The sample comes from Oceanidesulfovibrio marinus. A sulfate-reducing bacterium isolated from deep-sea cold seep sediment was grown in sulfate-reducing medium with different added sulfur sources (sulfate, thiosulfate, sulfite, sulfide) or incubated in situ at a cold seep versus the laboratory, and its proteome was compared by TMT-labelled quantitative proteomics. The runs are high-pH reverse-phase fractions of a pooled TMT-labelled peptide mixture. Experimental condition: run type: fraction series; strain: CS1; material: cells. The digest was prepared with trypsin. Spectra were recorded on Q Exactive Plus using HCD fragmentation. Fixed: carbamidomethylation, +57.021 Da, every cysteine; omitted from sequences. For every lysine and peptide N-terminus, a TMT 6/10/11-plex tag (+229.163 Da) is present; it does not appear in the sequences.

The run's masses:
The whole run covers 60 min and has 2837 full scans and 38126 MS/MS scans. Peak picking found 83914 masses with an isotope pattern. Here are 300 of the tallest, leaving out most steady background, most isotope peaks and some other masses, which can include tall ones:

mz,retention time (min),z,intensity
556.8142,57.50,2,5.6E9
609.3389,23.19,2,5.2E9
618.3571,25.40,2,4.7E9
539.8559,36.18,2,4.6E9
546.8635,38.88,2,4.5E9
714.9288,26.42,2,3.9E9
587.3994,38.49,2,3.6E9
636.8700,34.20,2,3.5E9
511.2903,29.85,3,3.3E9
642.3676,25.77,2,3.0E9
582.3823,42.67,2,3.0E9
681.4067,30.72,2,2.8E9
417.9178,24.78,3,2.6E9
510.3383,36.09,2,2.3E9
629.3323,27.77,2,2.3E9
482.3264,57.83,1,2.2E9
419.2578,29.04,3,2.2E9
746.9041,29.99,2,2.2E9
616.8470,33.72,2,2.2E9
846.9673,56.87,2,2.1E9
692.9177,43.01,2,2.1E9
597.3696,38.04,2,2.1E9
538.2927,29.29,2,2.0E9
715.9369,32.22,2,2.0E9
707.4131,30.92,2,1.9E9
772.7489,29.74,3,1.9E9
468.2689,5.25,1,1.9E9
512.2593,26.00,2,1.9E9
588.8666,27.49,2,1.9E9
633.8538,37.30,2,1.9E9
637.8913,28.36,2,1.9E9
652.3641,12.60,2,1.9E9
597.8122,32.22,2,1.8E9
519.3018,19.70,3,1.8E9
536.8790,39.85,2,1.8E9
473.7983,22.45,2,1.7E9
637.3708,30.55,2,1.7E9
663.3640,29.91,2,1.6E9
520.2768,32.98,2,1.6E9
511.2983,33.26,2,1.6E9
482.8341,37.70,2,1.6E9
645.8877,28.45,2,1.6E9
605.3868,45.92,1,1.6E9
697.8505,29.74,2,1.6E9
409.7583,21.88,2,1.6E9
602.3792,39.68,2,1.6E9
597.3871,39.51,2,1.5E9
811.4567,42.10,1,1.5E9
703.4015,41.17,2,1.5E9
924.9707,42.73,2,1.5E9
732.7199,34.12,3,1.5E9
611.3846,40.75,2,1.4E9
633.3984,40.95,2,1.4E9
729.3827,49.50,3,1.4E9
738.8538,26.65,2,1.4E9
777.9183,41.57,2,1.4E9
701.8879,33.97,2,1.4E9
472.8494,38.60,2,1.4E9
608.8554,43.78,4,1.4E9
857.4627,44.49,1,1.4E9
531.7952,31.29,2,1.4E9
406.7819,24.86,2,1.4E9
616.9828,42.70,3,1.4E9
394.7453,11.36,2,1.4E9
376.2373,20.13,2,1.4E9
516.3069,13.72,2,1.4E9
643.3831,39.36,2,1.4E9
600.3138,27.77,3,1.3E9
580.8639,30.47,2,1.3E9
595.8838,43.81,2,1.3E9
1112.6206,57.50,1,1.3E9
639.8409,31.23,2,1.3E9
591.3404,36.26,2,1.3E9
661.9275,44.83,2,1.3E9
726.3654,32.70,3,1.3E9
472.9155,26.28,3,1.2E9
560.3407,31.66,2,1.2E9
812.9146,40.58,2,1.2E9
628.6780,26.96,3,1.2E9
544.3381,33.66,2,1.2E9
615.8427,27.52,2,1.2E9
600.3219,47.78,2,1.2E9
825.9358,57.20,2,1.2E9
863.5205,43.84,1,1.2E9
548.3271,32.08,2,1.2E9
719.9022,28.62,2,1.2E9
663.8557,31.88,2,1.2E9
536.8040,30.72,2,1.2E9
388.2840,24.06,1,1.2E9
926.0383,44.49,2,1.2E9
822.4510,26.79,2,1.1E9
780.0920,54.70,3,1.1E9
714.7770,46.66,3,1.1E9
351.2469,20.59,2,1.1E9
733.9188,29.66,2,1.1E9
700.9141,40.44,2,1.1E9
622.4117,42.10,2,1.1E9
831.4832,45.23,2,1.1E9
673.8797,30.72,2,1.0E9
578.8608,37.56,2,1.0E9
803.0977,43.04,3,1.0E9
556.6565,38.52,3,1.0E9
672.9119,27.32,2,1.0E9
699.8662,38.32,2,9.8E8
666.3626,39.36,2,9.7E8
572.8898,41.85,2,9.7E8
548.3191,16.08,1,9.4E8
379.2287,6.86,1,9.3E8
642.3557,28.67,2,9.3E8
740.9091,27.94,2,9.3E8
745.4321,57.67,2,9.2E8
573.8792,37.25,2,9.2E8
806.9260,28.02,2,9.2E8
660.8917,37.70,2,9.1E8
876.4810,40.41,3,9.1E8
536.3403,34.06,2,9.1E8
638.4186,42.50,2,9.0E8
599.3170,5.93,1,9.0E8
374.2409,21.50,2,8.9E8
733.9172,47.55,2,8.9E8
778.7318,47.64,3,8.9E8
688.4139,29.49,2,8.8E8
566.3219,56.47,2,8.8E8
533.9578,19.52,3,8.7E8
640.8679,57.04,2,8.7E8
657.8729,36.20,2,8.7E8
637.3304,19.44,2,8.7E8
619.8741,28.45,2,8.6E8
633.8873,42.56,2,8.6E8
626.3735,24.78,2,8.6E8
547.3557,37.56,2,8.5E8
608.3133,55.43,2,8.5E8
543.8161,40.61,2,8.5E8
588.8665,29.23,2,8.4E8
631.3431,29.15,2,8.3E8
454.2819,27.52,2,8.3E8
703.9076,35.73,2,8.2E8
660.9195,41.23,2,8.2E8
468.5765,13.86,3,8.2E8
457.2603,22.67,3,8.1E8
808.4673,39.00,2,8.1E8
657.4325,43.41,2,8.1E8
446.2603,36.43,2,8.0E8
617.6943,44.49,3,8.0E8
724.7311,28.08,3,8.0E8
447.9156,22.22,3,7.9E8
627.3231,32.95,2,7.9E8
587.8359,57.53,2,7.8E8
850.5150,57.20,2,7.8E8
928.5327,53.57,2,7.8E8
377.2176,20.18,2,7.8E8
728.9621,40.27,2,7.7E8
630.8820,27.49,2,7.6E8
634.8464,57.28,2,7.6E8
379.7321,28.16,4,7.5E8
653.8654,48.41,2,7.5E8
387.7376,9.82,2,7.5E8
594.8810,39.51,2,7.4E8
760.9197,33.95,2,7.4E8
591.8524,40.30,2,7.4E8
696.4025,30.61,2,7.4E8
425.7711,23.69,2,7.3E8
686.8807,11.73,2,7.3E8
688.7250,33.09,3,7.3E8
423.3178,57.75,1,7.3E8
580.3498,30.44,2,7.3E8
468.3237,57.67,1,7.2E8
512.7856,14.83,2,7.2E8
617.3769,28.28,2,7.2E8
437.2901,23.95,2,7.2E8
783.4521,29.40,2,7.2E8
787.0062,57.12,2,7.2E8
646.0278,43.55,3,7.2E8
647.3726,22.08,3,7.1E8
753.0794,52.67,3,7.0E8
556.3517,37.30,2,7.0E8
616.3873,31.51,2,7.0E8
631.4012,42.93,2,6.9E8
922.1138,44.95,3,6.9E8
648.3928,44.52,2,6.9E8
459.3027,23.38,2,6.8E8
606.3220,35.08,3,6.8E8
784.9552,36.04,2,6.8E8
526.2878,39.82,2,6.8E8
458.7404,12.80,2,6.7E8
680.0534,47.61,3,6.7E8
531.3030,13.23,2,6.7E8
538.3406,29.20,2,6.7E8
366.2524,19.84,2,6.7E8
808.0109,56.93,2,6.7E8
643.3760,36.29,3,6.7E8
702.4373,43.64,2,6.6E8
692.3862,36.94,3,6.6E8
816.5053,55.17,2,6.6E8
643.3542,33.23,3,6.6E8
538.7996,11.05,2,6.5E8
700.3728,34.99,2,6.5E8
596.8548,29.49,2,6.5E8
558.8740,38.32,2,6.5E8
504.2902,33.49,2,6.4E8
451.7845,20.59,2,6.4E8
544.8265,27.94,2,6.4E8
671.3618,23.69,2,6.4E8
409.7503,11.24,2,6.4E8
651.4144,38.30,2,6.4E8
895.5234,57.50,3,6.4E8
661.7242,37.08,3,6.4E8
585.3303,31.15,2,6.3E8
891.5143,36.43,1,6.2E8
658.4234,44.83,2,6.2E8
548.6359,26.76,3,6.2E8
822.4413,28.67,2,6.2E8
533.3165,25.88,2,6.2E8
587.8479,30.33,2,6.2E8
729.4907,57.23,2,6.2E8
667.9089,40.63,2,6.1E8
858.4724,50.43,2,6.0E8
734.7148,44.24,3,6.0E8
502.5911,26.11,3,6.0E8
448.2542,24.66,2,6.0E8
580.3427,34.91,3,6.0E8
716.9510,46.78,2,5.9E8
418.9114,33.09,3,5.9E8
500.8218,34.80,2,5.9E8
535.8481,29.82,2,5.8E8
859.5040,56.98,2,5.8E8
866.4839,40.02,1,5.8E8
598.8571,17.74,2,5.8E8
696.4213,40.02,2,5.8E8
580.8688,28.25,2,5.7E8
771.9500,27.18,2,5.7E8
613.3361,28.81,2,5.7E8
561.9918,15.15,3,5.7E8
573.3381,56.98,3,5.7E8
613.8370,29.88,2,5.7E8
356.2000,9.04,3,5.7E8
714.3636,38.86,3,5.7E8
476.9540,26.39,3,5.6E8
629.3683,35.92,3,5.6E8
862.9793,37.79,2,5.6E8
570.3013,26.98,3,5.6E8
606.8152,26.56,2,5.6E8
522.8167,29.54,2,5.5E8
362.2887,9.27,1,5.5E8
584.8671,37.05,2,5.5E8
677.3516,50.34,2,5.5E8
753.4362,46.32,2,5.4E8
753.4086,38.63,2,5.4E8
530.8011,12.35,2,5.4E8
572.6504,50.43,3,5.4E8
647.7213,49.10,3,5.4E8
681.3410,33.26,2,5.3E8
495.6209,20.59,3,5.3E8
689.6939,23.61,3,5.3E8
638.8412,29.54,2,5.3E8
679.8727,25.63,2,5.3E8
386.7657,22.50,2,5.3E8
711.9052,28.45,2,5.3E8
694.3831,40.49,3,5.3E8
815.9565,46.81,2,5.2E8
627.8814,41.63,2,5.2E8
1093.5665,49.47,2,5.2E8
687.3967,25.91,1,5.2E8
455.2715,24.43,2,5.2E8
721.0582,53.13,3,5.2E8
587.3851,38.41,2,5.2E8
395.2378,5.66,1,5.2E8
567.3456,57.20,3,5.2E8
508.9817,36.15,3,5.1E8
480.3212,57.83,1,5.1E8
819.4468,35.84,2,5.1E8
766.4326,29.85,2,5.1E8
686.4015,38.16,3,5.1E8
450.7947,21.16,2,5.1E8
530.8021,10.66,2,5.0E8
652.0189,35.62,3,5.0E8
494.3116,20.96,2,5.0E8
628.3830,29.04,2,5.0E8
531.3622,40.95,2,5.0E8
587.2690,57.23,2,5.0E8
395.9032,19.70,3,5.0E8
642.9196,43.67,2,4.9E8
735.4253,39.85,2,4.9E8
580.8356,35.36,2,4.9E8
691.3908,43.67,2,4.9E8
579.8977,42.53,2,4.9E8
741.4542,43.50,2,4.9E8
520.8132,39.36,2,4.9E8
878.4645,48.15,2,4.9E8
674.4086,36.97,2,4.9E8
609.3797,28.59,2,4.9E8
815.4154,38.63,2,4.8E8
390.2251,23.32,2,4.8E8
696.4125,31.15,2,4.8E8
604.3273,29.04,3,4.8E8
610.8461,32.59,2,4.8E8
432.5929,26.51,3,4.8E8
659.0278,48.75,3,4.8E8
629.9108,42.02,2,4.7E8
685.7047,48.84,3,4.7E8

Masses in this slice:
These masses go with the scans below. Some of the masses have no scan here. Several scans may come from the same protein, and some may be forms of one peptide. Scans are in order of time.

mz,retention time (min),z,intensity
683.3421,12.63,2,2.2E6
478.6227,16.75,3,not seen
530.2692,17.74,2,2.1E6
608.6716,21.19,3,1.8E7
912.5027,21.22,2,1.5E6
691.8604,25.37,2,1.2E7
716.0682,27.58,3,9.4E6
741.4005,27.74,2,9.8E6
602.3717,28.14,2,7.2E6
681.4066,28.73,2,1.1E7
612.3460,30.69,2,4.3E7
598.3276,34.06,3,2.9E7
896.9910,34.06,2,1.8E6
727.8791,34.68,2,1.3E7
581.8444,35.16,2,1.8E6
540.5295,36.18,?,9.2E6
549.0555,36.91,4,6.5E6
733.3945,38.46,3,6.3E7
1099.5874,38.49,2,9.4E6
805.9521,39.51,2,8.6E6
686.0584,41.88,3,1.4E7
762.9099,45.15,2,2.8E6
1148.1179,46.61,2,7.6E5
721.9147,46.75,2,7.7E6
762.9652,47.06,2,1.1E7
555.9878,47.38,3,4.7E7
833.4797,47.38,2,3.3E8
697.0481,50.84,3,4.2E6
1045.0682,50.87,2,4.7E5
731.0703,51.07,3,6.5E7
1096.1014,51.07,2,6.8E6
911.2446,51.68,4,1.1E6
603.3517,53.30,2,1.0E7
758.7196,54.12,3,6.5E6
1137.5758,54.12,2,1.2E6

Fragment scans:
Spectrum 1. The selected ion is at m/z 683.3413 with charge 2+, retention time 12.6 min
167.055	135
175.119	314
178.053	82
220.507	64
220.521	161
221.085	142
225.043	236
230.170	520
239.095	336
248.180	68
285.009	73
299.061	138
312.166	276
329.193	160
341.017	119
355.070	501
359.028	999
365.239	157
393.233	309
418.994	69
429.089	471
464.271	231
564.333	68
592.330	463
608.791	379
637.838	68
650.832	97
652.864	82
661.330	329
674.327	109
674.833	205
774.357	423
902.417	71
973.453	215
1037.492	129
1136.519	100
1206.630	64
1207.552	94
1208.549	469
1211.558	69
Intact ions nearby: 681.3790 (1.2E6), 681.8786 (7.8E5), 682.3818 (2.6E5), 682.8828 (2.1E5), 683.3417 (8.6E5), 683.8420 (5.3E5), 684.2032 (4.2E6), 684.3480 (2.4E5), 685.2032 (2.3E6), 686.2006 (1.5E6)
Plausible peptides:
1) YAQPSCTPGR (prob. 0.99)
Source protein: Arylsulfatase (E8L03_07205, A0ABX6NNJ0)
Peaks accounted for:
175.119  y_1
230.170  cleaved tag
312.166  y_3-NH3
329.193  y_3
365.239  a_1
393.233  b_1
464.271  b_2
564.333  a_3
592.330  b_3
674.833  p-NH3 2+
774.357  y_7
902.417  y_8
973.453  y_9
1037.492  b_7

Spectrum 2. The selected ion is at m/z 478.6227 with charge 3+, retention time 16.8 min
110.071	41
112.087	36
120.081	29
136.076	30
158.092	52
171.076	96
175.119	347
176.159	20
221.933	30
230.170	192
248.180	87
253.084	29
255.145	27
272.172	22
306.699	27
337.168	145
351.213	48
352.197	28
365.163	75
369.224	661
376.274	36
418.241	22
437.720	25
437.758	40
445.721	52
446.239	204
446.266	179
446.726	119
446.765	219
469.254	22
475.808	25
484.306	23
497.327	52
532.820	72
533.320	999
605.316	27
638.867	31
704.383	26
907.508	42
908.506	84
Plausible peptides:
1) TYVKDPPR (prob. 0.85)
2) another sequence or form (prob. 0.15)
Source protein: Arylsulfatase (E8L03_07205, A0ABX6NNJ0)
Peaks accounted for:
112.087  immonium R-NH3
136.076  immonium Y
158.092  y_1-NH3
175.119  y_1
230.170  cleaved tag
255.145  y_2-NH3
272.172  y_2
351.213  y_3-H2O
352.197  y_3-NH3
369.224  y_3
475.808  b_4 2+
533.320  b_5 2+

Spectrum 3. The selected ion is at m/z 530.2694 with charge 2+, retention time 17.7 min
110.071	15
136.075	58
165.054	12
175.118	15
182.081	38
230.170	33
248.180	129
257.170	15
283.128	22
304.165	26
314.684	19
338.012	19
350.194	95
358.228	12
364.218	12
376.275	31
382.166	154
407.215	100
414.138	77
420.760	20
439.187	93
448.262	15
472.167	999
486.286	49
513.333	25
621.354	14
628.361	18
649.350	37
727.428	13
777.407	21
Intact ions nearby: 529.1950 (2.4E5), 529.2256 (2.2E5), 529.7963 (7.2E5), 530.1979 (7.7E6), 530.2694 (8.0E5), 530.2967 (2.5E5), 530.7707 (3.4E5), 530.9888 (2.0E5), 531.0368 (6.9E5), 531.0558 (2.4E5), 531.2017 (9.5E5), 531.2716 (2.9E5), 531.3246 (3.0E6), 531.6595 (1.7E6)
Plausible peptides:
1) QAGYQTY (prob. 0.80)
2) another sequence or form (prob. 0.20)
Source protein: Arylsulfatase (E8L03_07205, A0ABX6NNJ0), if the peptide is right
Peaks accounted for:
136.075  immonium Y
182.081  y_1
230.170  cleaved tag
283.128  y_2
358.228  b_1
486.286  b_3
621.354  a_4
649.350  b_4
777.407  b_5

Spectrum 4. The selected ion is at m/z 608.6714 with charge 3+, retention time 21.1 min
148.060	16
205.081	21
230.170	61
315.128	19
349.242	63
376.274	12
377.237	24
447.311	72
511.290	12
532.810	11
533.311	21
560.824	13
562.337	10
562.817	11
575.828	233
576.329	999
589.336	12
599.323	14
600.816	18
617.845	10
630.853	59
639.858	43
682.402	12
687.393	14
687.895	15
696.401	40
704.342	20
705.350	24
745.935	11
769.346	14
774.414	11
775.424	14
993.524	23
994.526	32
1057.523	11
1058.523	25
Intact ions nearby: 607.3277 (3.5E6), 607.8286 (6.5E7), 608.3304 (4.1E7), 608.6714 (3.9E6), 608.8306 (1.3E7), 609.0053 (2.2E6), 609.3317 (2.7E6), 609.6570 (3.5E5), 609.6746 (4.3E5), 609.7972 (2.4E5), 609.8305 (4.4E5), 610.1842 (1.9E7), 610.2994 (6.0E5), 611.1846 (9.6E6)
Plausible peptides:
1) RVVHGENVGTLVQGE with an M+1 precursor (prob. 0.90)
Source protein: Uridylate kinase (pyrH, A0ABX6NEZ3)
Peaks accounted for:
148.060  y_1
205.081  y_2
230.170  cleaved tag
315.128  y_3-H2O
511.290  b_7 2+
560.824  b_8 2+
589.336  b_9 2+
630.853  b_10-H2O 2+
639.858  b_10 2+
687.393  b_11-H2O 2+
687.895  b_11-H2O 2+ 13C
696.401  b_11 2+
745.935  b_12 2+

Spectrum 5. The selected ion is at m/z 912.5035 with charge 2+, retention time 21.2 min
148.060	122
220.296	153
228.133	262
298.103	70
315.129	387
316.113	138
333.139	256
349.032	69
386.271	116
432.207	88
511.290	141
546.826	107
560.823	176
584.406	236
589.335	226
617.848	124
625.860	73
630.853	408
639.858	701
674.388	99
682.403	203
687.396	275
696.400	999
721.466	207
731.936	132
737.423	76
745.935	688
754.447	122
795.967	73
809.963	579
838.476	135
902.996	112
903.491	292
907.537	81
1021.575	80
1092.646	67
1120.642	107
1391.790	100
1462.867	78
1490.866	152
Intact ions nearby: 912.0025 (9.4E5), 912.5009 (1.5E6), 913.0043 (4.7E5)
Plausible peptides:
1) RVVHGENVGTLVQGE with an M+1 precursor (prob. 0.99)
Source protein: Uridylate kinase (pyrH, A0ABX6NEZ3)
Peaks accounted for:
148.060  y_1
228.133  internal-VQ
315.129  y_3-H2O
316.113  y_3-NH3
333.139  y_3
386.271  b_1
432.207  y_4
511.290  b_7 2+
560.823  b_8 2+
584.406  b_3
589.335  b_9 2+
630.853  b_10-H2O 2+
639.858  b_10 2+
687.396  b_11-H2O 2+
696.400  b_11 2+
721.466  b_4
737.423  b_12-NH3 2+
745.935  b_12 2+
809.963  b_13 2+
838.476  b_14 2+
902.996  p-H2O 2+
903.491  p-NH3 2+
907.537  b_6
1021.575  b_7
1092.646  a_8
1120.642  b_8
1391.790  b_11
1462.867  a_12
1490.866  b_12

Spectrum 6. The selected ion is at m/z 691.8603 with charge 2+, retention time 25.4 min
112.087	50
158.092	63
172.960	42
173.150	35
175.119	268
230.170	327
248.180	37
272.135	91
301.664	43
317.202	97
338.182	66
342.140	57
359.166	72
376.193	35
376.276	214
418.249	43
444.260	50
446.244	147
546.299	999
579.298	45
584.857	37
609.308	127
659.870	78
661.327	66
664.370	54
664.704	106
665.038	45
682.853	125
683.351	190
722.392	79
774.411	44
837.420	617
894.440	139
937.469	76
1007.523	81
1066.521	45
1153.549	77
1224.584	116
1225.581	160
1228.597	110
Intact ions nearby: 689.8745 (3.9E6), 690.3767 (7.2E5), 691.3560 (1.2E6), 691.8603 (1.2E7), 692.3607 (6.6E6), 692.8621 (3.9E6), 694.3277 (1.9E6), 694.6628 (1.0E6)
Plausible peptides:
1) SEYIDGLSNR (prob. 0.99)
Source protein: Homoserine O-acetyltransferase (metXA, A0ABX6NGB7)
Peaks accounted for:
112.087  immonium R-NH3
158.092  y_1-NH3
175.119  y_1
230.170  cleaved tag
272.135  y_2-NH3
317.202  b_1
359.166  y_3-NH3
376.193  y_3
418.249  a_2
446.244  b_2
546.299  y_5
609.308  b_3
661.327  y_6
682.853  p-H2O 2+
683.351  p-NH3 2+
722.392  b_4
774.411  y_7
837.420  b_5
894.440  b_6
937.469  y_8
1007.523  b_7
1066.521  y_9

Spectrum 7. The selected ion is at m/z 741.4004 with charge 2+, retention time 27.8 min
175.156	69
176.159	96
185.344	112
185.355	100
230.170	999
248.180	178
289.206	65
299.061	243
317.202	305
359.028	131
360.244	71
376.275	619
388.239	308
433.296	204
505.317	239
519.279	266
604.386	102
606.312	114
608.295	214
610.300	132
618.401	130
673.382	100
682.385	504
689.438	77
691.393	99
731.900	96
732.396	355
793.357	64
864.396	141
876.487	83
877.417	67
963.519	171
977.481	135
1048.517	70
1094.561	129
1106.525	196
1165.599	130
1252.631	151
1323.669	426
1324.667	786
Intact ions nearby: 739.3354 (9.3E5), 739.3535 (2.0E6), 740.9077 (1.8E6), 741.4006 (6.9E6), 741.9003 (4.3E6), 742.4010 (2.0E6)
Plausible peptides: no reliable match

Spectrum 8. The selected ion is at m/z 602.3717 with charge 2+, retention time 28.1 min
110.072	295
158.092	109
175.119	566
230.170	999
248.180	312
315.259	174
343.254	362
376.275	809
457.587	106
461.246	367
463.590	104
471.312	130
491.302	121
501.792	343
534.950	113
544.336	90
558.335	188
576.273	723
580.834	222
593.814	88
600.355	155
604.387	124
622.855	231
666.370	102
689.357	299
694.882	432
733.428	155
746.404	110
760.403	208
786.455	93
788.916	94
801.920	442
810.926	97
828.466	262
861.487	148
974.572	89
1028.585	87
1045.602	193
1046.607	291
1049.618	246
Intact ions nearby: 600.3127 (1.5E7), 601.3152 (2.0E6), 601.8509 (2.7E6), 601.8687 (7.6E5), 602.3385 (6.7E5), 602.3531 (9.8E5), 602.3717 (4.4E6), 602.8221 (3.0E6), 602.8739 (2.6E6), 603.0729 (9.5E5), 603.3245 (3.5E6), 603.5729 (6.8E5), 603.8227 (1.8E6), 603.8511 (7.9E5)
Plausible peptides:
1) LDAALDK (prob. 0.90)
Source protein: Uncharacterized protein (E8L03_02615, A0ABX6NE63)
Peaks accounted for:
230.170  cleaved tag
315.259  a_1
343.254  b_1
376.275  y_1
491.302  y_2
600.355  b_4
604.387  y_3
828.466  b_6
861.487  y_6

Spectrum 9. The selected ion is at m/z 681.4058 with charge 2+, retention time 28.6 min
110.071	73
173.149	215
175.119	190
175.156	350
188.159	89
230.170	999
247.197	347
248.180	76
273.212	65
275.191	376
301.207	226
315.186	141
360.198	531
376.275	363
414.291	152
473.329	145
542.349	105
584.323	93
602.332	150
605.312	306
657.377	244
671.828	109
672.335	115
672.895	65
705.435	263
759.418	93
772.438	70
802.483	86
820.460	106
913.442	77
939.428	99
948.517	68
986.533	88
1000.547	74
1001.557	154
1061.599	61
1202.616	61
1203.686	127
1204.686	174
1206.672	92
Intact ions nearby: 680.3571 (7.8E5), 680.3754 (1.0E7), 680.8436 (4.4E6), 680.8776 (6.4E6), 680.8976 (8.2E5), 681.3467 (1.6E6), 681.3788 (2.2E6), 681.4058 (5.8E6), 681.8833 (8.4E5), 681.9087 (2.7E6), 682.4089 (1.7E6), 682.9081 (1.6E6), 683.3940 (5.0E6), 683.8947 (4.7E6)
Plausible peptides:
1) ALQDSLEK (prob. 0.99)
Source protein: Uridylate kinase (pyrH, A0ABX6NEZ3)
Peaks accounted for:
230.170  cleaved tag
273.212  a_1
301.207  b_1
376.275  y_1
414.291  b_2
542.349  b_3
657.377  b_4
672.895  p-NH3 2+
705.435  y_4
820.460  y_5
948.517  y_6
986.533  b_7
1061.599  y_7

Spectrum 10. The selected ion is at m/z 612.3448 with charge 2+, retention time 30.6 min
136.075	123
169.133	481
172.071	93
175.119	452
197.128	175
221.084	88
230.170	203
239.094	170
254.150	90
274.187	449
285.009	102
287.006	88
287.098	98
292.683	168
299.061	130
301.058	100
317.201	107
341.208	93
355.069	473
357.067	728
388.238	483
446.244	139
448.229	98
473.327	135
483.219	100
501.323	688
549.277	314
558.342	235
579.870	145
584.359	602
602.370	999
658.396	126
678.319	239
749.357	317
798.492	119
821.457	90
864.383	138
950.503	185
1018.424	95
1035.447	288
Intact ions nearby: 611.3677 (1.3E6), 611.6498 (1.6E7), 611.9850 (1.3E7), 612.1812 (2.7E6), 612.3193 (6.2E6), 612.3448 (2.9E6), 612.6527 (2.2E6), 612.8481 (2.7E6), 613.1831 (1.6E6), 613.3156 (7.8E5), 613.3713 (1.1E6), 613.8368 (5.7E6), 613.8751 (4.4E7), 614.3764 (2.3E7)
Plausible peptides:
1) TDLVYEVR (prob. 0.99)
Source protein: Uncharacterized protein (DQK91_18470, A0A6P1ZF89)
Peaks accounted for:
136.075  immonium Y
175.119  y_1
230.170  cleaved tag
274.187  y_2
446.244  b_2
658.396  b_4
821.457  b_5
950.503  b_6

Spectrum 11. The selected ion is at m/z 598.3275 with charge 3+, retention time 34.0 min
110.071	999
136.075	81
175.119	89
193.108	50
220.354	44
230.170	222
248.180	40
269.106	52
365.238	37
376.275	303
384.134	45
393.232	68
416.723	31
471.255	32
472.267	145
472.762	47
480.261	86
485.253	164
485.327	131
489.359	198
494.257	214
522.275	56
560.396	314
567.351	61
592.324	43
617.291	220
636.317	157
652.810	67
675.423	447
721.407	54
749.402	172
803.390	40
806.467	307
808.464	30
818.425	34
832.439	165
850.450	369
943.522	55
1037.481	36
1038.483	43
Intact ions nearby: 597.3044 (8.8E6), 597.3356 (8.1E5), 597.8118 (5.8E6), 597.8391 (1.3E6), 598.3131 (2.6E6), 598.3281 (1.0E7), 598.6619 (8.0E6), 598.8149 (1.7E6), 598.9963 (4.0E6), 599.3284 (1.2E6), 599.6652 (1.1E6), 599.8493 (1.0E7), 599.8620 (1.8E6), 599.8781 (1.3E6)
Plausible peptides:
1) YENLTHMDALK (prob. 0.99)
Source protein: Uridylate kinase (pyrH, A0ABX6NEZ3)
Peaks accounted for:
110.071  immonium H
136.075  immonium Y
230.170  cleaved tag
269.106  internal-HM
365.238  a_1
376.275  y_1
384.134  internal-HMD
393.232  b_1
472.267  y_6 2+
485.253  b_6-H2O 2+
489.359  y_2
494.257  b_6 2+
522.275  b_2
560.396  y_3
592.324  p-H2O 3+
617.291  b_8 2+
636.317  b_3
652.810  b_9 2+
675.423  y_4
721.407  a_4
749.402  b_4
806.467  y_5
832.439  b_5-H2O
850.450  b_5
943.522  y_6

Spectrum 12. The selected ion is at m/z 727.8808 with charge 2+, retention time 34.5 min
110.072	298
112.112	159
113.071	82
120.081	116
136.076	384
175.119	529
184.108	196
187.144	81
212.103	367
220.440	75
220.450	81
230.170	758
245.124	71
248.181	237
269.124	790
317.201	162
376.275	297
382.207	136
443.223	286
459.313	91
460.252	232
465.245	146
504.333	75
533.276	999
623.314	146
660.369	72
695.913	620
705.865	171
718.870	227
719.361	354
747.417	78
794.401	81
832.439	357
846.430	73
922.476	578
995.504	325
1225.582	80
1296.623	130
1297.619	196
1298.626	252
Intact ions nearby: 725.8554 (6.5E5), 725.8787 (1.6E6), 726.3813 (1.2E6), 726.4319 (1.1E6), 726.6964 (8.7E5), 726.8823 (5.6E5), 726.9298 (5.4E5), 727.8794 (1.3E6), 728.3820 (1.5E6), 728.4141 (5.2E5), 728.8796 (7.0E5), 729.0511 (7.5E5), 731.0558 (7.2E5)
Plausible peptides:
1) STDWLYPTSR (prob. 0.99)
Source protein: Homoserine O-acetyltransferase (metXA, A0ABX6NGB7)
Peaks accounted for:
136.076  immonium Y
175.119  y_1
230.170  cleaved tag
245.124  y_2-NH3
317.201  b_1
443.223  y_4-NH3
460.252  y_4
533.276  b_3
623.314  y_5
718.870  p-H2O 2+
719.361  b_4
832.439  b_5
922.476  y_7
995.504  b_6

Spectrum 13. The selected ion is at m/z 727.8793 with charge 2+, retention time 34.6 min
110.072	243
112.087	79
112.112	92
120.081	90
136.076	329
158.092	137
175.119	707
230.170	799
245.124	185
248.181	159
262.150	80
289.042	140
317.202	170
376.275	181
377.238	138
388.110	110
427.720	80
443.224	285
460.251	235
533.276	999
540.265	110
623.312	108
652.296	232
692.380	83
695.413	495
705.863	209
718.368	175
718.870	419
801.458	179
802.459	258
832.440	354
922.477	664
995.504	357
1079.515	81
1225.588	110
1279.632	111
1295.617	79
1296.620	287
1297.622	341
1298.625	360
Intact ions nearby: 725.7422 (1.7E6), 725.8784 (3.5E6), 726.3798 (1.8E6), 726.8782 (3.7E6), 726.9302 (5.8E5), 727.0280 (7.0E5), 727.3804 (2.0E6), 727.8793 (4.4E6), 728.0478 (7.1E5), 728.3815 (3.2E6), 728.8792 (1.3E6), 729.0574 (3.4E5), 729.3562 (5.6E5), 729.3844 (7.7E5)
The same precursor as scan 12 and at about the same time. Recurring here: scan 12's b_1, b_3, b_5, b_6, y_1, y_4, y_5 and y_7.
Plausible peptides:
1) STDWLYPTSR (prob. 0.99)
Source protein: Homoserine O-acetyltransferase (metXA, A0ABX6NGB7)
Peaks accounted for:
112.087  immonium R-NH3
136.076  immonium Y
158.092  y_1-NH3
175.119  y_1
230.170  cleaved tag
245.124  y_2-NH3
262.150  y_2
317.202  b_1
443.224  y_4-NH3
460.251  y_4
533.276  b_3
623.312  y_5
718.870  p-H2O 2+
832.440  b_5
922.477  y_7
995.504  b_6

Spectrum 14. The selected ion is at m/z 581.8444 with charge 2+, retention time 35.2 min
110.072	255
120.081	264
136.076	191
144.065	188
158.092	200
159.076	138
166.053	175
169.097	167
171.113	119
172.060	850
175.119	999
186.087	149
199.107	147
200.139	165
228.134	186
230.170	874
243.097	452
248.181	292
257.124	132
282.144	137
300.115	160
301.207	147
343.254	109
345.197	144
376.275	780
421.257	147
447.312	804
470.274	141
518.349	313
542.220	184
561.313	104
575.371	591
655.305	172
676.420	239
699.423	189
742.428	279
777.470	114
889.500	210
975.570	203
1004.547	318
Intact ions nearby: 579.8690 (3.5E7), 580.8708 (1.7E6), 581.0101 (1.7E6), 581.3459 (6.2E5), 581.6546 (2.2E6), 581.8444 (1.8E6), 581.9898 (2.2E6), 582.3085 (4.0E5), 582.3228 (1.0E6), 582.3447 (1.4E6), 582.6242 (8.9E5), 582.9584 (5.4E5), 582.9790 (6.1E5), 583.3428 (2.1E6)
Plausible peptides:
1) AQLAEFVR (prob. 0.95)
Source protein: Uncharacterized protein (E8L03_02615, A0ABX6NE63)
Peaks accounted for:
120.081  immonium F
158.092  y_1-NH3
175.119  y_1
230.170  cleaved tag
301.207  b_1
421.257  y_3
742.428  b_5
889.500  b_6

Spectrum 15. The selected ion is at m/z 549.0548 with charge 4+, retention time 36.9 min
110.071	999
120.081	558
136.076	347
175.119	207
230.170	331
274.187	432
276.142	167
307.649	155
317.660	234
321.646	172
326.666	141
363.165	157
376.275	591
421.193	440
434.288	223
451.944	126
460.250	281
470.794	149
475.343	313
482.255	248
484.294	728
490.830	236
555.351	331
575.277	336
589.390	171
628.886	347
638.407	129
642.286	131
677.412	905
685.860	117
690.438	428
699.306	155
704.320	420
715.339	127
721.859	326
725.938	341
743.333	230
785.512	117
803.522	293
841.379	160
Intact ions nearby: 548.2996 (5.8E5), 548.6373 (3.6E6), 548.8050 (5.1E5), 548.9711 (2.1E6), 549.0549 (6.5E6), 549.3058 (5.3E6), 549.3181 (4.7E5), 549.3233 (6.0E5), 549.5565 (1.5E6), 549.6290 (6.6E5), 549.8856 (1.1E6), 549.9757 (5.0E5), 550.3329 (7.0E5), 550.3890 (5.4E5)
Plausible peptides: not identified

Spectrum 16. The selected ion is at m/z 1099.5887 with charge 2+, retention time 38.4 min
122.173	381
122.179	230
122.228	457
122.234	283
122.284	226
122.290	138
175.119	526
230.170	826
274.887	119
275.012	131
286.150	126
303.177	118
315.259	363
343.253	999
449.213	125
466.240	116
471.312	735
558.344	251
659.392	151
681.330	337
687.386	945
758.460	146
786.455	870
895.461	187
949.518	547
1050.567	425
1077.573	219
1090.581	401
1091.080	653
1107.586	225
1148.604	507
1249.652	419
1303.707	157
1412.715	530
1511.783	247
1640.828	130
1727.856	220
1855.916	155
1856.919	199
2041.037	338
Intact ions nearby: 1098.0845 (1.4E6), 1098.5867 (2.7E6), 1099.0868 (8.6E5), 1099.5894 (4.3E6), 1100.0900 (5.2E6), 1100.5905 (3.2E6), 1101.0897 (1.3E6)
Plausible peptides:
1) LQSEVYTGPVTISQYQR (prob. 0.99)
Source protein: Arylsulfatase (E8L03_07205, A0ABX6NNJ0)
Peaks accounted for:
175.119  y_1
230.170  cleaved tag
286.150  y_2-NH3
303.177  y_2
315.259  a_1
343.253  b_1
449.213  y_3-NH3
466.240  y_3
471.312  b_2
558.344  b_3
659.392  a_4
681.330  y_5
687.386  b_4
758.460  a_5
786.455  b_5
895.461  y_7
949.518  b_6
1050.567  b_7
1090.581  p-H2O 2+
1091.080  p-NH3 2+
1107.586  b_8
1148.604  y_10
1249.652  y_11
1303.707  b_10
1412.715  y_12
1511.783  y_13
1640.828  y_14
1727.856  y_15
1855.916  y_16
1856.919  y_16 13C

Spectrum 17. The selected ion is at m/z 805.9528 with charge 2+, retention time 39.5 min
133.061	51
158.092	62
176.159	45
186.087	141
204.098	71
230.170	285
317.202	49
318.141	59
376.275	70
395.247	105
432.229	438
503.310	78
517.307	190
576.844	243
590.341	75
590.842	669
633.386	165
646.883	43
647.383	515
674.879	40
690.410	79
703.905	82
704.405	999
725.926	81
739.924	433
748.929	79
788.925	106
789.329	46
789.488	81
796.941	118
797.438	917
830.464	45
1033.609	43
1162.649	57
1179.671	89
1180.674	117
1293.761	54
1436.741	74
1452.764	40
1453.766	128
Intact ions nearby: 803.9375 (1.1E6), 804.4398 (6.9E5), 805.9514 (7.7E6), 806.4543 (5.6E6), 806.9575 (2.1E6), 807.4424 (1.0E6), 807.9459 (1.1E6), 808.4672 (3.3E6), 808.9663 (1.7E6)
Plausible peptides:
1) SDKPFFINAN (prob. 0.99)
Source protein: Arylsulfatase (E8L03_07205, A0ABX6NNJ0)
Peaks accounted for:
133.061  y_1
186.087  y_2-H2O
204.098  y_2
230.170  cleaved tag
317.202  b_1
318.141  y_3
432.229  b_2
517.307  b_5 2+
590.341  y_8 2+
590.842  b_6 2+
647.383  b_7 2+
704.405  b_8 2+
739.924  b_9 2+
789.488  b_3
796.941  p-H2O 2+
797.438  p-NH3 2+
1033.609  b_5
1179.671  y_8
1180.674  b_6
1293.761  b_7

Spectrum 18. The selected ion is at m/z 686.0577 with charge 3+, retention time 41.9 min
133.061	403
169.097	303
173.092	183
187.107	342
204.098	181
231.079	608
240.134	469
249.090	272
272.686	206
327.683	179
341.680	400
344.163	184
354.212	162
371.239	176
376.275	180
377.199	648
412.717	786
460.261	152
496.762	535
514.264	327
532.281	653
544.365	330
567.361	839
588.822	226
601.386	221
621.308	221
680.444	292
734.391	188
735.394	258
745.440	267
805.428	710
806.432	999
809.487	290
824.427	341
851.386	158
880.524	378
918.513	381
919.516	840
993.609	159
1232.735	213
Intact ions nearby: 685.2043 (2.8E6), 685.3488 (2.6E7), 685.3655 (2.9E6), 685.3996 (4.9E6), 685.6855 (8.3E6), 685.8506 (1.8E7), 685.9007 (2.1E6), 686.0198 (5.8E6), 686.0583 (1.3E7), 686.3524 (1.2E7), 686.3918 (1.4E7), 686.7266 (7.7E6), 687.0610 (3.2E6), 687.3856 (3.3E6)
Plausible peptides:
1) M[+15.9949]HPAAAPAALAELPVPVR (prob. 0.99)
Source protein: Uncharacterized protein (E8L03_02615, A0ABX6NE63)
Peaks accounted for:
169.097  internal-PA
240.134  internal-PAA
341.680  b_4 2+
354.212  y_3-NH3
371.239  y_3
412.717  b_6 2+
496.762  b_8 2+
514.264  b_2
532.281  b_9 2+
567.361  y_5
588.822  b_10 2+
680.444  y_6
809.487  y_7
824.427  b_6
880.524  y_8
993.609  y_9
1232.735  y_12

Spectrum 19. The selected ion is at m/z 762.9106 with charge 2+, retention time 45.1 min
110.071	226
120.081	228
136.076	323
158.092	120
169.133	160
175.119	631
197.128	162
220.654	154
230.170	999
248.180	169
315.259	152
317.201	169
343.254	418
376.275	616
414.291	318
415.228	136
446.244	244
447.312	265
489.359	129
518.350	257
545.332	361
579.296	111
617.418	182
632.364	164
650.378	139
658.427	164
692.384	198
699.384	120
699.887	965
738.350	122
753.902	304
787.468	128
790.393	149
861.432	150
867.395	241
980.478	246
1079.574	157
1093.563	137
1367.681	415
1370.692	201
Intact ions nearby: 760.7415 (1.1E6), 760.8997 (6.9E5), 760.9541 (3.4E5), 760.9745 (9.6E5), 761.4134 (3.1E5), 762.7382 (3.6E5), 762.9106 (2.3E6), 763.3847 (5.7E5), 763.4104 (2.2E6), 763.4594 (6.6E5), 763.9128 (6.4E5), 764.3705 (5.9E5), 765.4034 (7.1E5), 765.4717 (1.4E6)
Plausible peptides:
1) SEYEELLSGLR (prob. 0.99)
Source protein: Coiled coil domain-containing protein (DQK91_14125, A0A6P1ZII8)
Peaks accounted for:
136.076  immonium Y
158.092  y_1-NH3
175.119  y_1
230.170  cleaved tag
317.201  b_1
415.228  y_4-NH3
446.244  b_2
658.427  y_6
738.350  b_4
753.902  p-H2O 2+
787.468  y_7
867.395  b_5
980.478  b_6
1079.574  y_9
1093.563  b_7

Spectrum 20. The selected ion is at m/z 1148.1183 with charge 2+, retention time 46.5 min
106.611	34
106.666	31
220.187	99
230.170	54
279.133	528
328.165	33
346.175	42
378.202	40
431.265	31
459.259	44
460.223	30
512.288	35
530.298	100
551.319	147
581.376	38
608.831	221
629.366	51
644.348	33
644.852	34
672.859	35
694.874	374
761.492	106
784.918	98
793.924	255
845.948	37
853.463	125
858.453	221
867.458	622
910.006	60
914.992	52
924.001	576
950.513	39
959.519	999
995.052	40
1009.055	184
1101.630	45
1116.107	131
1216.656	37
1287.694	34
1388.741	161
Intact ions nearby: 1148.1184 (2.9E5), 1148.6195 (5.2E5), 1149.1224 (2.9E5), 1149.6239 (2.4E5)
Plausible peptides:
1) SSKPQDDATPTFIAVPY (prob. 0.99)
Source protein: Uncharacterized protein (E8L03_02615, A0ABX6NE63)
Peaks accounted for:
230.170  cleaved tag
279.133  y_2
328.165  internal-PTF-H2O
346.175  internal-PTF
378.202  y_3
431.265  internal-FIAV
459.259  internal-PTFI
530.298  internal-PTFIA
629.366  internal-PTFIAV
644.348  b_8 2+
644.852  b_8 2+ 13C
694.874  b_9 2+
761.492  b_3
784.918  b_11-H2O 2+
793.924  b_11 2+
858.453  b_12-H2O 2+
867.458  b_12 2+
914.992  b_13-H2O 2+
924.001  b_13 2+
950.513  b_14-H2O 2+
959.519  b_14 2+
1009.055  b_15 2+
1101.630  b_6
1216.656  b_7
1287.694  b_8
1388.741  b_9

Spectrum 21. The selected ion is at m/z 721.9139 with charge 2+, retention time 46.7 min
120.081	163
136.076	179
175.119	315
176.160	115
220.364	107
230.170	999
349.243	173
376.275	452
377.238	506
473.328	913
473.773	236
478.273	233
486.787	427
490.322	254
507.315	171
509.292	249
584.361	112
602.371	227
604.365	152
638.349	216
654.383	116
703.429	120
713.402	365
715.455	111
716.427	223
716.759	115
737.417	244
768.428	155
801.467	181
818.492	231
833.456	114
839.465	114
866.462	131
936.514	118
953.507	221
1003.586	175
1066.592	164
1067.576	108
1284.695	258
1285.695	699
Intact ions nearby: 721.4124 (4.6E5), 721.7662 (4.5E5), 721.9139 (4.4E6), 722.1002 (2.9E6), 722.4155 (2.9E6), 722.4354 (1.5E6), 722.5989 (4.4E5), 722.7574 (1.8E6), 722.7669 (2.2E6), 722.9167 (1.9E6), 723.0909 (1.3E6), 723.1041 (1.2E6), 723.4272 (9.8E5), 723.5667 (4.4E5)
Plausible peptides:
1) FINANFMK (prob. 0.99)
Source protein: Arylsulfatase (E8L03_07205, A0ABX6NNJ0)
Peaks accounted for:
120.081  immonium F
230.170  cleaved tag
349.243  a_1
376.275  y_1
377.238  b_1
490.322  b_2
507.315  y_2
604.365  b_3
654.383  y_3
713.402  p-NH3 2+
768.428  y_4
839.465  y_5
936.514  b_6
953.507  y_6
1066.592  y_7

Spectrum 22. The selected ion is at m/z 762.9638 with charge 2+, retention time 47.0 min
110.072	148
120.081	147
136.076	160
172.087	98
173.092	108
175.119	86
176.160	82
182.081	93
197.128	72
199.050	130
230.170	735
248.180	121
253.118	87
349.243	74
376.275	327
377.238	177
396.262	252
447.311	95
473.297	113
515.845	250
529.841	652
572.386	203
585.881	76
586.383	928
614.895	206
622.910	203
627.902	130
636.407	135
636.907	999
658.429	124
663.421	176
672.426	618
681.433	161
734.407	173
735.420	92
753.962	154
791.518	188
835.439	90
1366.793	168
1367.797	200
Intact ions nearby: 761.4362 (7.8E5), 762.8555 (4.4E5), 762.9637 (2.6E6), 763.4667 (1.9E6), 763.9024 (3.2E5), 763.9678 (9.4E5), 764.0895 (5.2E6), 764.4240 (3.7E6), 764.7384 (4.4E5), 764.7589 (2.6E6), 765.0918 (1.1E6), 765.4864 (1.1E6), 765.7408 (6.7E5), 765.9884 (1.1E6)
Plausible peptides:
1) FGKPGLLTAY (prob. 0.99)
Source protein: Uncharacterized protein (E8L03_02615, A0ABX6NE63)
Peaks accounted for:
120.081  immonium F
136.076  immonium Y
173.092  internal-TA
182.081  y_1
230.170  cleaved tag
253.118  y_2
349.243  a_1
377.238  b_1
473.297  b_5 2+
529.841  b_6 2+
586.383  b_7 2+
627.902  b_8-H2O 2+
636.907  b_8 2+
663.421  b_9-H2O 2+
672.426  b_9 2+
734.407  y_7
753.962  p-H2O 2+
791.518  b_3

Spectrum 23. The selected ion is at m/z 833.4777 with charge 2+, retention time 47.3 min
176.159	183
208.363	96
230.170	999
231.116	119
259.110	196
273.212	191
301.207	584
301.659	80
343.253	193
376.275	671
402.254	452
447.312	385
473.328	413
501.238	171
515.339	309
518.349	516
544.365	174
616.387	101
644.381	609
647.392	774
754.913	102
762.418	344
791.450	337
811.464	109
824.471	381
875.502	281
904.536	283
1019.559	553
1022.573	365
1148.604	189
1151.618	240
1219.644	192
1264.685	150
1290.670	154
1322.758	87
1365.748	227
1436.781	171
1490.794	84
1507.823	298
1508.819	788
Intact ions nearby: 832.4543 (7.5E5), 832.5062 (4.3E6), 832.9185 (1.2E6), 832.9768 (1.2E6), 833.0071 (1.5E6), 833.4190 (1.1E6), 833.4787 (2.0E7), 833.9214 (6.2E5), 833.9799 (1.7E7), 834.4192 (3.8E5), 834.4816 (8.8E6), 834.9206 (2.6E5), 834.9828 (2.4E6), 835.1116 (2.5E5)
Plausible peptides:
1) ATLEFLDEAAK (prob. 0.99)
Source protein: Arylsulfatase (E8L03_07205, A0ABX6NNJ0)
Peaks accounted for:
230.170  cleaved tag
273.212  a_1
301.207  b_1
376.275  y_1
402.254  b_2
447.312  y_2
515.339  b_3
518.349  y_3
616.387  a_4
644.381  b_4
647.392  y_4
762.418  y_5
791.450  b_5
824.471  p-H2O 2+
875.502  y_6
904.536  b_6
1019.559  b_7
1022.573  y_7
1148.604  b_8
1151.618  y_8
1219.644  b_9
1290.670  b_10
1365.748  y_10

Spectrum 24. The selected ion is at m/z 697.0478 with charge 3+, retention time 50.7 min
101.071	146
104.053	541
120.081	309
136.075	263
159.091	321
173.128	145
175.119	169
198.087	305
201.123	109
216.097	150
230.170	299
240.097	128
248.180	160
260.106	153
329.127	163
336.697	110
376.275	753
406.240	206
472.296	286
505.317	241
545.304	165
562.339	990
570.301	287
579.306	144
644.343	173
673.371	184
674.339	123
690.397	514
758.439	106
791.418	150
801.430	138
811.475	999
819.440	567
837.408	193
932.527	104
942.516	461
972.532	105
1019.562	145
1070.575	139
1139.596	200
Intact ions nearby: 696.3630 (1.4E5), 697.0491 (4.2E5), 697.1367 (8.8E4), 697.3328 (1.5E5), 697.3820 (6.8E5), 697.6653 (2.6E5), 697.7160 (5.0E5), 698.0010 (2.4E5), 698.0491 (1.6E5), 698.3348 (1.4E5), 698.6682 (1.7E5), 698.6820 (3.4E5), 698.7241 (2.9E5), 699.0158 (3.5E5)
Plausible peptides:
1) ELPELMQSIEQGEK (prob. 0.99)
Source protein: ATP synthase subunit alpha (atpA, A0A6P1ZCJ8)
Peaks accounted for:
101.071  immonium Q
104.053  immonium M
173.128  internal-SI-CO
198.087  internal-QS-H2O
201.123  internal-SI
216.097  internal-QS
230.170  cleaved tag
260.106  internal-MQ
336.697  y_4-H2O 2+
376.275  y_1
472.296  b_2
505.317  y_2
562.339  y_3
673.371  y_4-NH3
690.397  y_4
801.430  y_5-H2O
811.475  b_5
819.440  y_5
932.527  y_6
942.516  b_6
1019.562  y_7
1070.575  b_7
1139.596  b_8-H2O

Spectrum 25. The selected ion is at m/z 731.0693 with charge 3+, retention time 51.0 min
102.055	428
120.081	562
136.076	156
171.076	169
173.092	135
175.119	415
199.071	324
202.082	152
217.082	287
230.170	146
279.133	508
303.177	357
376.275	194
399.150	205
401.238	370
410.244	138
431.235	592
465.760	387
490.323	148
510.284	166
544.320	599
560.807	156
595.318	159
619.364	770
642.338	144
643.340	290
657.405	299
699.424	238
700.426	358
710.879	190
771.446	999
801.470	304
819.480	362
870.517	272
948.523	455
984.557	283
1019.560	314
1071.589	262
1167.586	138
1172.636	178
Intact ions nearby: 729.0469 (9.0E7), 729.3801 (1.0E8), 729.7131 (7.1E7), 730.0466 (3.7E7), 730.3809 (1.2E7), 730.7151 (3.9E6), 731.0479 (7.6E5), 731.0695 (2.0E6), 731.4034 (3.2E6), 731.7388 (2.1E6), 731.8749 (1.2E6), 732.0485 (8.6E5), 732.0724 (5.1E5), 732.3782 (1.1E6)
Plausible peptides:
1) FLEISEATSNVNLLQQR (prob. 0.99)
Source protein: Uncharacterized protein (E8L03_02615, A0ABX6NE63)
Peaks accounted for:
102.055  immonium E
120.081  immonium F
173.092  internal-AT
175.119  y_1
199.071  internal-SE-H2O
202.082  internal-SN
217.082  internal-SE
230.170  cleaved tag
303.177  y_2
431.235  y_3
490.323  b_2
544.320  y_4
619.364  b_3
657.405  y_5
771.446  y_6
801.470  b_5-H2O
819.480  b_5
870.517  y_7
948.523  b_6
984.557  y_8
1019.560  b_7
1071.589  y_9
1172.636  y_10

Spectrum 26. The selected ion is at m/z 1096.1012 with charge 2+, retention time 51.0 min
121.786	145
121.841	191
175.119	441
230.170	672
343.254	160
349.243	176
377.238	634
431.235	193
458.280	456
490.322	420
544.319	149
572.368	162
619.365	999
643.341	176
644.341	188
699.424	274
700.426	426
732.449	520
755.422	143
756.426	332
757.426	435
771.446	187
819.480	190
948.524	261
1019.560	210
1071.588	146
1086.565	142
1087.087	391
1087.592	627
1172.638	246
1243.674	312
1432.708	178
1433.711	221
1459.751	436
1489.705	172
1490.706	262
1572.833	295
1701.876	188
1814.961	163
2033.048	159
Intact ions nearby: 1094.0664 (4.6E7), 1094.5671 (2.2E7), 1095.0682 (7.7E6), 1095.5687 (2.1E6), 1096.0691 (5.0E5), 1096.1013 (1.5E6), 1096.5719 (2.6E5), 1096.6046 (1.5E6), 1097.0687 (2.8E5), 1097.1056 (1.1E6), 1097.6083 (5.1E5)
Same neutral mass as scan 25, in a different charge state and at about the same time. The peaks in common include that scan's b_6, b_7, y_1, y_3, y_4, y_6, y_9 and y_10.
Plausible peptides:
1) FLEISEATSNVNLLQQR (prob. 0.99)
Source protein: Uncharacterized protein (E8L03_02615, A0ABX6NE63)
Peaks accounted for:
175.119  y_1
230.170  cleaved tag
349.243  a_1
377.238  b_1
431.235  y_3
490.322  b_2
544.319  y_4
619.365  b_3
732.449  b_4
771.446  y_6
819.480  b_5
948.524  b_6
1019.560  b_7
1071.588  y_9
1087.087  p-H2O 2+
1087.592  p-NH3 2+
1172.638  y_10
1243.674  y_11
1459.751  y_13
1572.833  y_14
1701.876  y_15
1814.961  y_16

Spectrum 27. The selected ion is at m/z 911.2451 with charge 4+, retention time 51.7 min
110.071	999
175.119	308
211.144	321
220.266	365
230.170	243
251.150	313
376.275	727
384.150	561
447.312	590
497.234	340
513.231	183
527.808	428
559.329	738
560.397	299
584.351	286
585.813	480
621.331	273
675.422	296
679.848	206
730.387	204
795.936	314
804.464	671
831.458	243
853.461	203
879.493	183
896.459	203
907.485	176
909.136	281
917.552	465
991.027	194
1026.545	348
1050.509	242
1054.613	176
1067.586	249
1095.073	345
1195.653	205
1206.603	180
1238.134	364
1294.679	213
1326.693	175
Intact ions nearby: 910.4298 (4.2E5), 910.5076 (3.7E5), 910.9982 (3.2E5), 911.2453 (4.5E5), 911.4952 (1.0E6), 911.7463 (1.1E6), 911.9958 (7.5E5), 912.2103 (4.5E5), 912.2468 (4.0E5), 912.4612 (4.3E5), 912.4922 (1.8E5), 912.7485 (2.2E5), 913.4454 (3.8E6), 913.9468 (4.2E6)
Plausible peptides:
1) DTIPASEQVAVLHAVNEGALDDIHLEDIAK (prob. 0.90)
Source protein: ATP synthase subunit alpha (atpA, A0A6P1ZCJ8)
Peaks accounted for:
110.071  immonium H
211.144  internal-IP
230.170  cleaved tag
251.150  internal-LH
376.275  y_1
447.312  y_2
513.231  internal-PASEQ
527.808  y_7 2+
559.329  b_3
560.397  y_3
584.351  y_8 2+
675.422  y_4
730.387  y_18 3+
795.936  b_13 2+
804.464  y_5
831.458  b_14 2+
909.136  b_24 3+
917.552  y_6
991.027  y_16 2+
1026.545  y_17 2+
1054.613  y_7
1095.073  y_18 2+
1238.134  b_22 2+
1294.679  b_23 2+

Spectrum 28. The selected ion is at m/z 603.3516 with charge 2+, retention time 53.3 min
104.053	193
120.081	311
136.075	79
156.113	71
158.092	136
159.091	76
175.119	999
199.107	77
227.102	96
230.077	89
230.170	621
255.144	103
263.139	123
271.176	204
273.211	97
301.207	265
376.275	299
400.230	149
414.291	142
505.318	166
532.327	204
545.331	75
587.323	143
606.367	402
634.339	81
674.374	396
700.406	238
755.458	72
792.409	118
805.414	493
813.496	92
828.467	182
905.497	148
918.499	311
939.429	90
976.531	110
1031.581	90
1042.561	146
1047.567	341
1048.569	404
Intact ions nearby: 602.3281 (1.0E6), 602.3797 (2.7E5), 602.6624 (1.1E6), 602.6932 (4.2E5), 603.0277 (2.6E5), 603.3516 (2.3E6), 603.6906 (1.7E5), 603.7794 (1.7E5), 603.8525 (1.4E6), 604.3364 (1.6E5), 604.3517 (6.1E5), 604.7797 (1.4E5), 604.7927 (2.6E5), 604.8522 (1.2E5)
Plausible peptides:
1) ALMEMILR (prob. 0.99)
Source protein: ABC transporter ATP-binding protein (E8L03_13480, A0ABX6NGW8)
Peaks accounted for:
104.053  immonium M
158.092  y_1-NH3
175.119  y_1
230.170  cleaved tag
271.176  y_2-NH3
273.211  a_1
301.207  b_1
414.291  b_2
532.327  y_4
545.331  b_3
674.374  b_4
792.409  y_6
805.414  b_5
905.497  y_7
918.499  b_6
1031.581  b_7

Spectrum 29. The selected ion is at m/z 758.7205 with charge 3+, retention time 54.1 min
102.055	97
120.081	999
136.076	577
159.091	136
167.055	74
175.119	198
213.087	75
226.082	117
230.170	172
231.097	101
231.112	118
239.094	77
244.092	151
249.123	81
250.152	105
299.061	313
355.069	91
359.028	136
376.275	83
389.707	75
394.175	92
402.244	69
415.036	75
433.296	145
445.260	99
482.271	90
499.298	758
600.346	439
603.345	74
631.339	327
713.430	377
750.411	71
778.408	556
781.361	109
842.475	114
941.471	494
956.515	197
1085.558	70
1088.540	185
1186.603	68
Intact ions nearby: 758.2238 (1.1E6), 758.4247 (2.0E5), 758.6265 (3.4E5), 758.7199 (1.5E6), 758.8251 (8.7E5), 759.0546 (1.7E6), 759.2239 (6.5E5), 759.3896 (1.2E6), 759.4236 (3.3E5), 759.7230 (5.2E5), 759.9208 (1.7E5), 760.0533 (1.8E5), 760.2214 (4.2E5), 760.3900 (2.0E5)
Plausible peptides:
1) TNWFYFTENELTPGAVR (prob. 0.99)
Source protein: Arylsulfatase (E8L03_07205, A0ABX6NNJ0)
Peaks accounted for:
102.055  immonium E
120.081  immonium F
136.076  immonium Y
159.091  immonium W
175.119  y_1
213.087  internal-TE-H2O
226.082  internal-EN-H2O
230.170  cleaved tag
231.097  internal-TE
231.112  internal-FT-H2O
244.092  internal-EN
249.123  internal-FT
250.152  y_5 2+
402.244  y_4
445.260  b_2
482.271  y_5-NH3
499.298  y_5
600.346  y_6
603.345  a_3
631.339  b_3
713.430  y_7
750.411  a_4
778.408  b_4
842.475  y_8
941.471  b_5
956.515  y_9
1085.558  y_10
1088.540  b_6
1186.603  y_11

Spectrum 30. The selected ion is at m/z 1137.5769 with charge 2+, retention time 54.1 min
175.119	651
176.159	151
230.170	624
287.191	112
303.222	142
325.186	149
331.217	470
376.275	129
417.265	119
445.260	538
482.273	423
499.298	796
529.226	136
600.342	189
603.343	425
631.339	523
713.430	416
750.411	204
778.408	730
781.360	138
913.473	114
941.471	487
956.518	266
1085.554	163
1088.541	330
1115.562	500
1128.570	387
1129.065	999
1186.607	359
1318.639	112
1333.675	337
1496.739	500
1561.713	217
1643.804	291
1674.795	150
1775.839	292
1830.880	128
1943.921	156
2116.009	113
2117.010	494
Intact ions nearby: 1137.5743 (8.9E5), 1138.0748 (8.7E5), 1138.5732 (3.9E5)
Same neutral mass as scan 29, at another charge and at about the same time. Shared peaks include that scan's b_6, y_1, y_5, y_6, y_7, y_9, y_10 and y_11.
Plausible peptides:
1) TNWFYFTENELTPGAVR (prob. 0.99)
Source protein: Arylsulfatase (E8L03_07205, A0ABX6NNJ0)
Peaks accounted for:
175.119  y_1
230.170  cleaved tag
303.222  a_1
325.186  internal-PGAV
331.217  b_1
417.265  a_2
445.260  b_2
482.273  y_5-NH3
499.298  y_5
600.342  y_6
603.343  a_3
631.339  b_3
713.430  y_7
750.411  a_4
778.408  b_4
913.473  a_5
941.471  b_5
956.518  y_9
1085.554  y_10
1088.541  b_6
1128.570  p-H2O 2+
1129.065  p-NH3 2+
1186.607  y_11
1318.639  b_8
1333.675  y_12
1496.739  y_13
1561.713  b_10
1643.804  y_14
1674.795  b_11
1775.839  b_12
1943.921  y_16

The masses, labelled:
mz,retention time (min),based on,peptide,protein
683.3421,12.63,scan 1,YAQPSCTPGR,Arylsulfatase (A0ABX6NNJ0)
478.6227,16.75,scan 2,TYVKDPPR,Arylsulfatase (A0ABX6NNJ0)
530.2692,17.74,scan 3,QAGYQTY (uncertain),"Arylsulfatase (A0ABX6NNJ0), if the peptide is right"
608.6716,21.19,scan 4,RVVHGENVGTLVQGE with an M+1 precursor,pyrH
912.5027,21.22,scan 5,RVVHGENVGTLVQGE with an M+1 precursor,pyrH
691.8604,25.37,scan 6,SEYIDGLSNR,metXA
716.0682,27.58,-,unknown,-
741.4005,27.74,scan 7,unknown,-
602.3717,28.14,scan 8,LDAALDK,Uncharacterized protein (A0ABX6NE63)
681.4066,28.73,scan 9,ALQDSLEK,pyrH
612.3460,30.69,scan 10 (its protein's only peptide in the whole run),TDLVYEVR,Uncharacterized protein (A0A6P1ZF89) (rests on one peptide)
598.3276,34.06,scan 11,YENLTHMDALK,pyrH
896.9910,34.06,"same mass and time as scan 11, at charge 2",YENLTHMDALK,pyrH
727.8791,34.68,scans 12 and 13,STDWLYPTSR,metXA
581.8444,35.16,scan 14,AQLAEFVR,Uncharacterized protein (A0ABX6NE63)
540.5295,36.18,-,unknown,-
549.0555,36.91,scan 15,unknown,-
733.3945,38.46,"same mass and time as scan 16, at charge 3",LQSEVYTGPVTISQYQR,Arylsulfatase (A0ABX6NNJ0)
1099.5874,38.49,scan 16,LQSEVYTGPVTISQYQR,Arylsulfatase (A0ABX6NNJ0)
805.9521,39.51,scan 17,SDKPFFINAN,Arylsulfatase (A0ABX6NNJ0)
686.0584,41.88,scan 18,M[+15.9949]HPAAAPAALAELPVPVR,Uncharacterized protein (A0ABX6NE63)
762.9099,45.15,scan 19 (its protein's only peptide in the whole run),SEYEELLSGLR,Coiled coil domain-containing protein (A0A6P1ZII8) (rests on one peptide)
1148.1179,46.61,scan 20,SSKPQDDATPTFIAVPY,Uncharacterized protein (A0ABX6NE63)
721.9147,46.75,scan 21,FINANFMK,Arylsulfatase (A0ABX6NNJ0)
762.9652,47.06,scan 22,FGKPGLLTAY,Uncharacterized protein (A0ABX6NE63)
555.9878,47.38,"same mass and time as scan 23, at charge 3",ATLEFLDEAAK,Arylsulfatase (A0ABX6NNJ0)
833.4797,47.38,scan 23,ATLEFLDEAAK,Arylsulfatase (A0ABX6NNJ0)
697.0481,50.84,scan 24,ELPELMQSIEQGEK,atpA
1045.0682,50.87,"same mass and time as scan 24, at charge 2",ELPELMQSIEQGEK,atpA
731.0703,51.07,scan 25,FLEISEATSNVNLLQQR,Uncharacterized protein (A0ABX6NE63)
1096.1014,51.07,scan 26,FLEISEATSNVNLLQQR,Uncharacterized protein (A0ABX6NE63)
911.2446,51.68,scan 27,DTIPASEQVAVLHAVNEGALDDIHLEDIAK,atpA
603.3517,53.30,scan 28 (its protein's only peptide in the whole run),ALMEMILR,ABC transporter ATP-binding protein (A0ABX6NGW8) (rests on one peptide)
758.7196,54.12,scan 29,TNWFYFTENELTPGAVR,Arylsulfatase (A0ABX6NNJ0)
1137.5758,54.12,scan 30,TNWFYFTENELTPGAVR,Arylsulfatase (A0ABX6NNJ0)

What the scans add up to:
- Scans 1, 2, 16, 17, 21, 23, 29 and 30: 7 peptides of Arylsulfatase (E8L03_07205, A0ABX6NNJ0). These scans cover residues 73-82, 227-250, 402-418, 498-505 and 507-523 of its 544 residues. Scan 3 may belong here too.
- Scans 4, 5, 9 and 11: 3 peptides of Uridylate kinase (pyrH, A0ABX6NEZ3). These scans cover residues 87-94, 181-191 and 225-239 of its 239 residues.
- Scans 6, 12 and 13: 2 peptides of Homoserine O-acetyltransferase (metXA, A0ABX6NGB7). These scans cover residues 2-11 and 332-341 of its 405 residues.
- Scans 8, 14, 18, 20, 22, 25 and 26: 6 peptides of Uncharacterized protein (E8L03_02615, A0ABX6NE63). These scans cover residues 2-36, 78-87, 107-114 and 154-177 of its 287 residues.
- Scans 24 and 27: 2 peptides of ATP synthase subunit alpha (atpA, A0A6P1ZCJ8). These scans cover residues 438-467 and 479-492 of its 517 residues.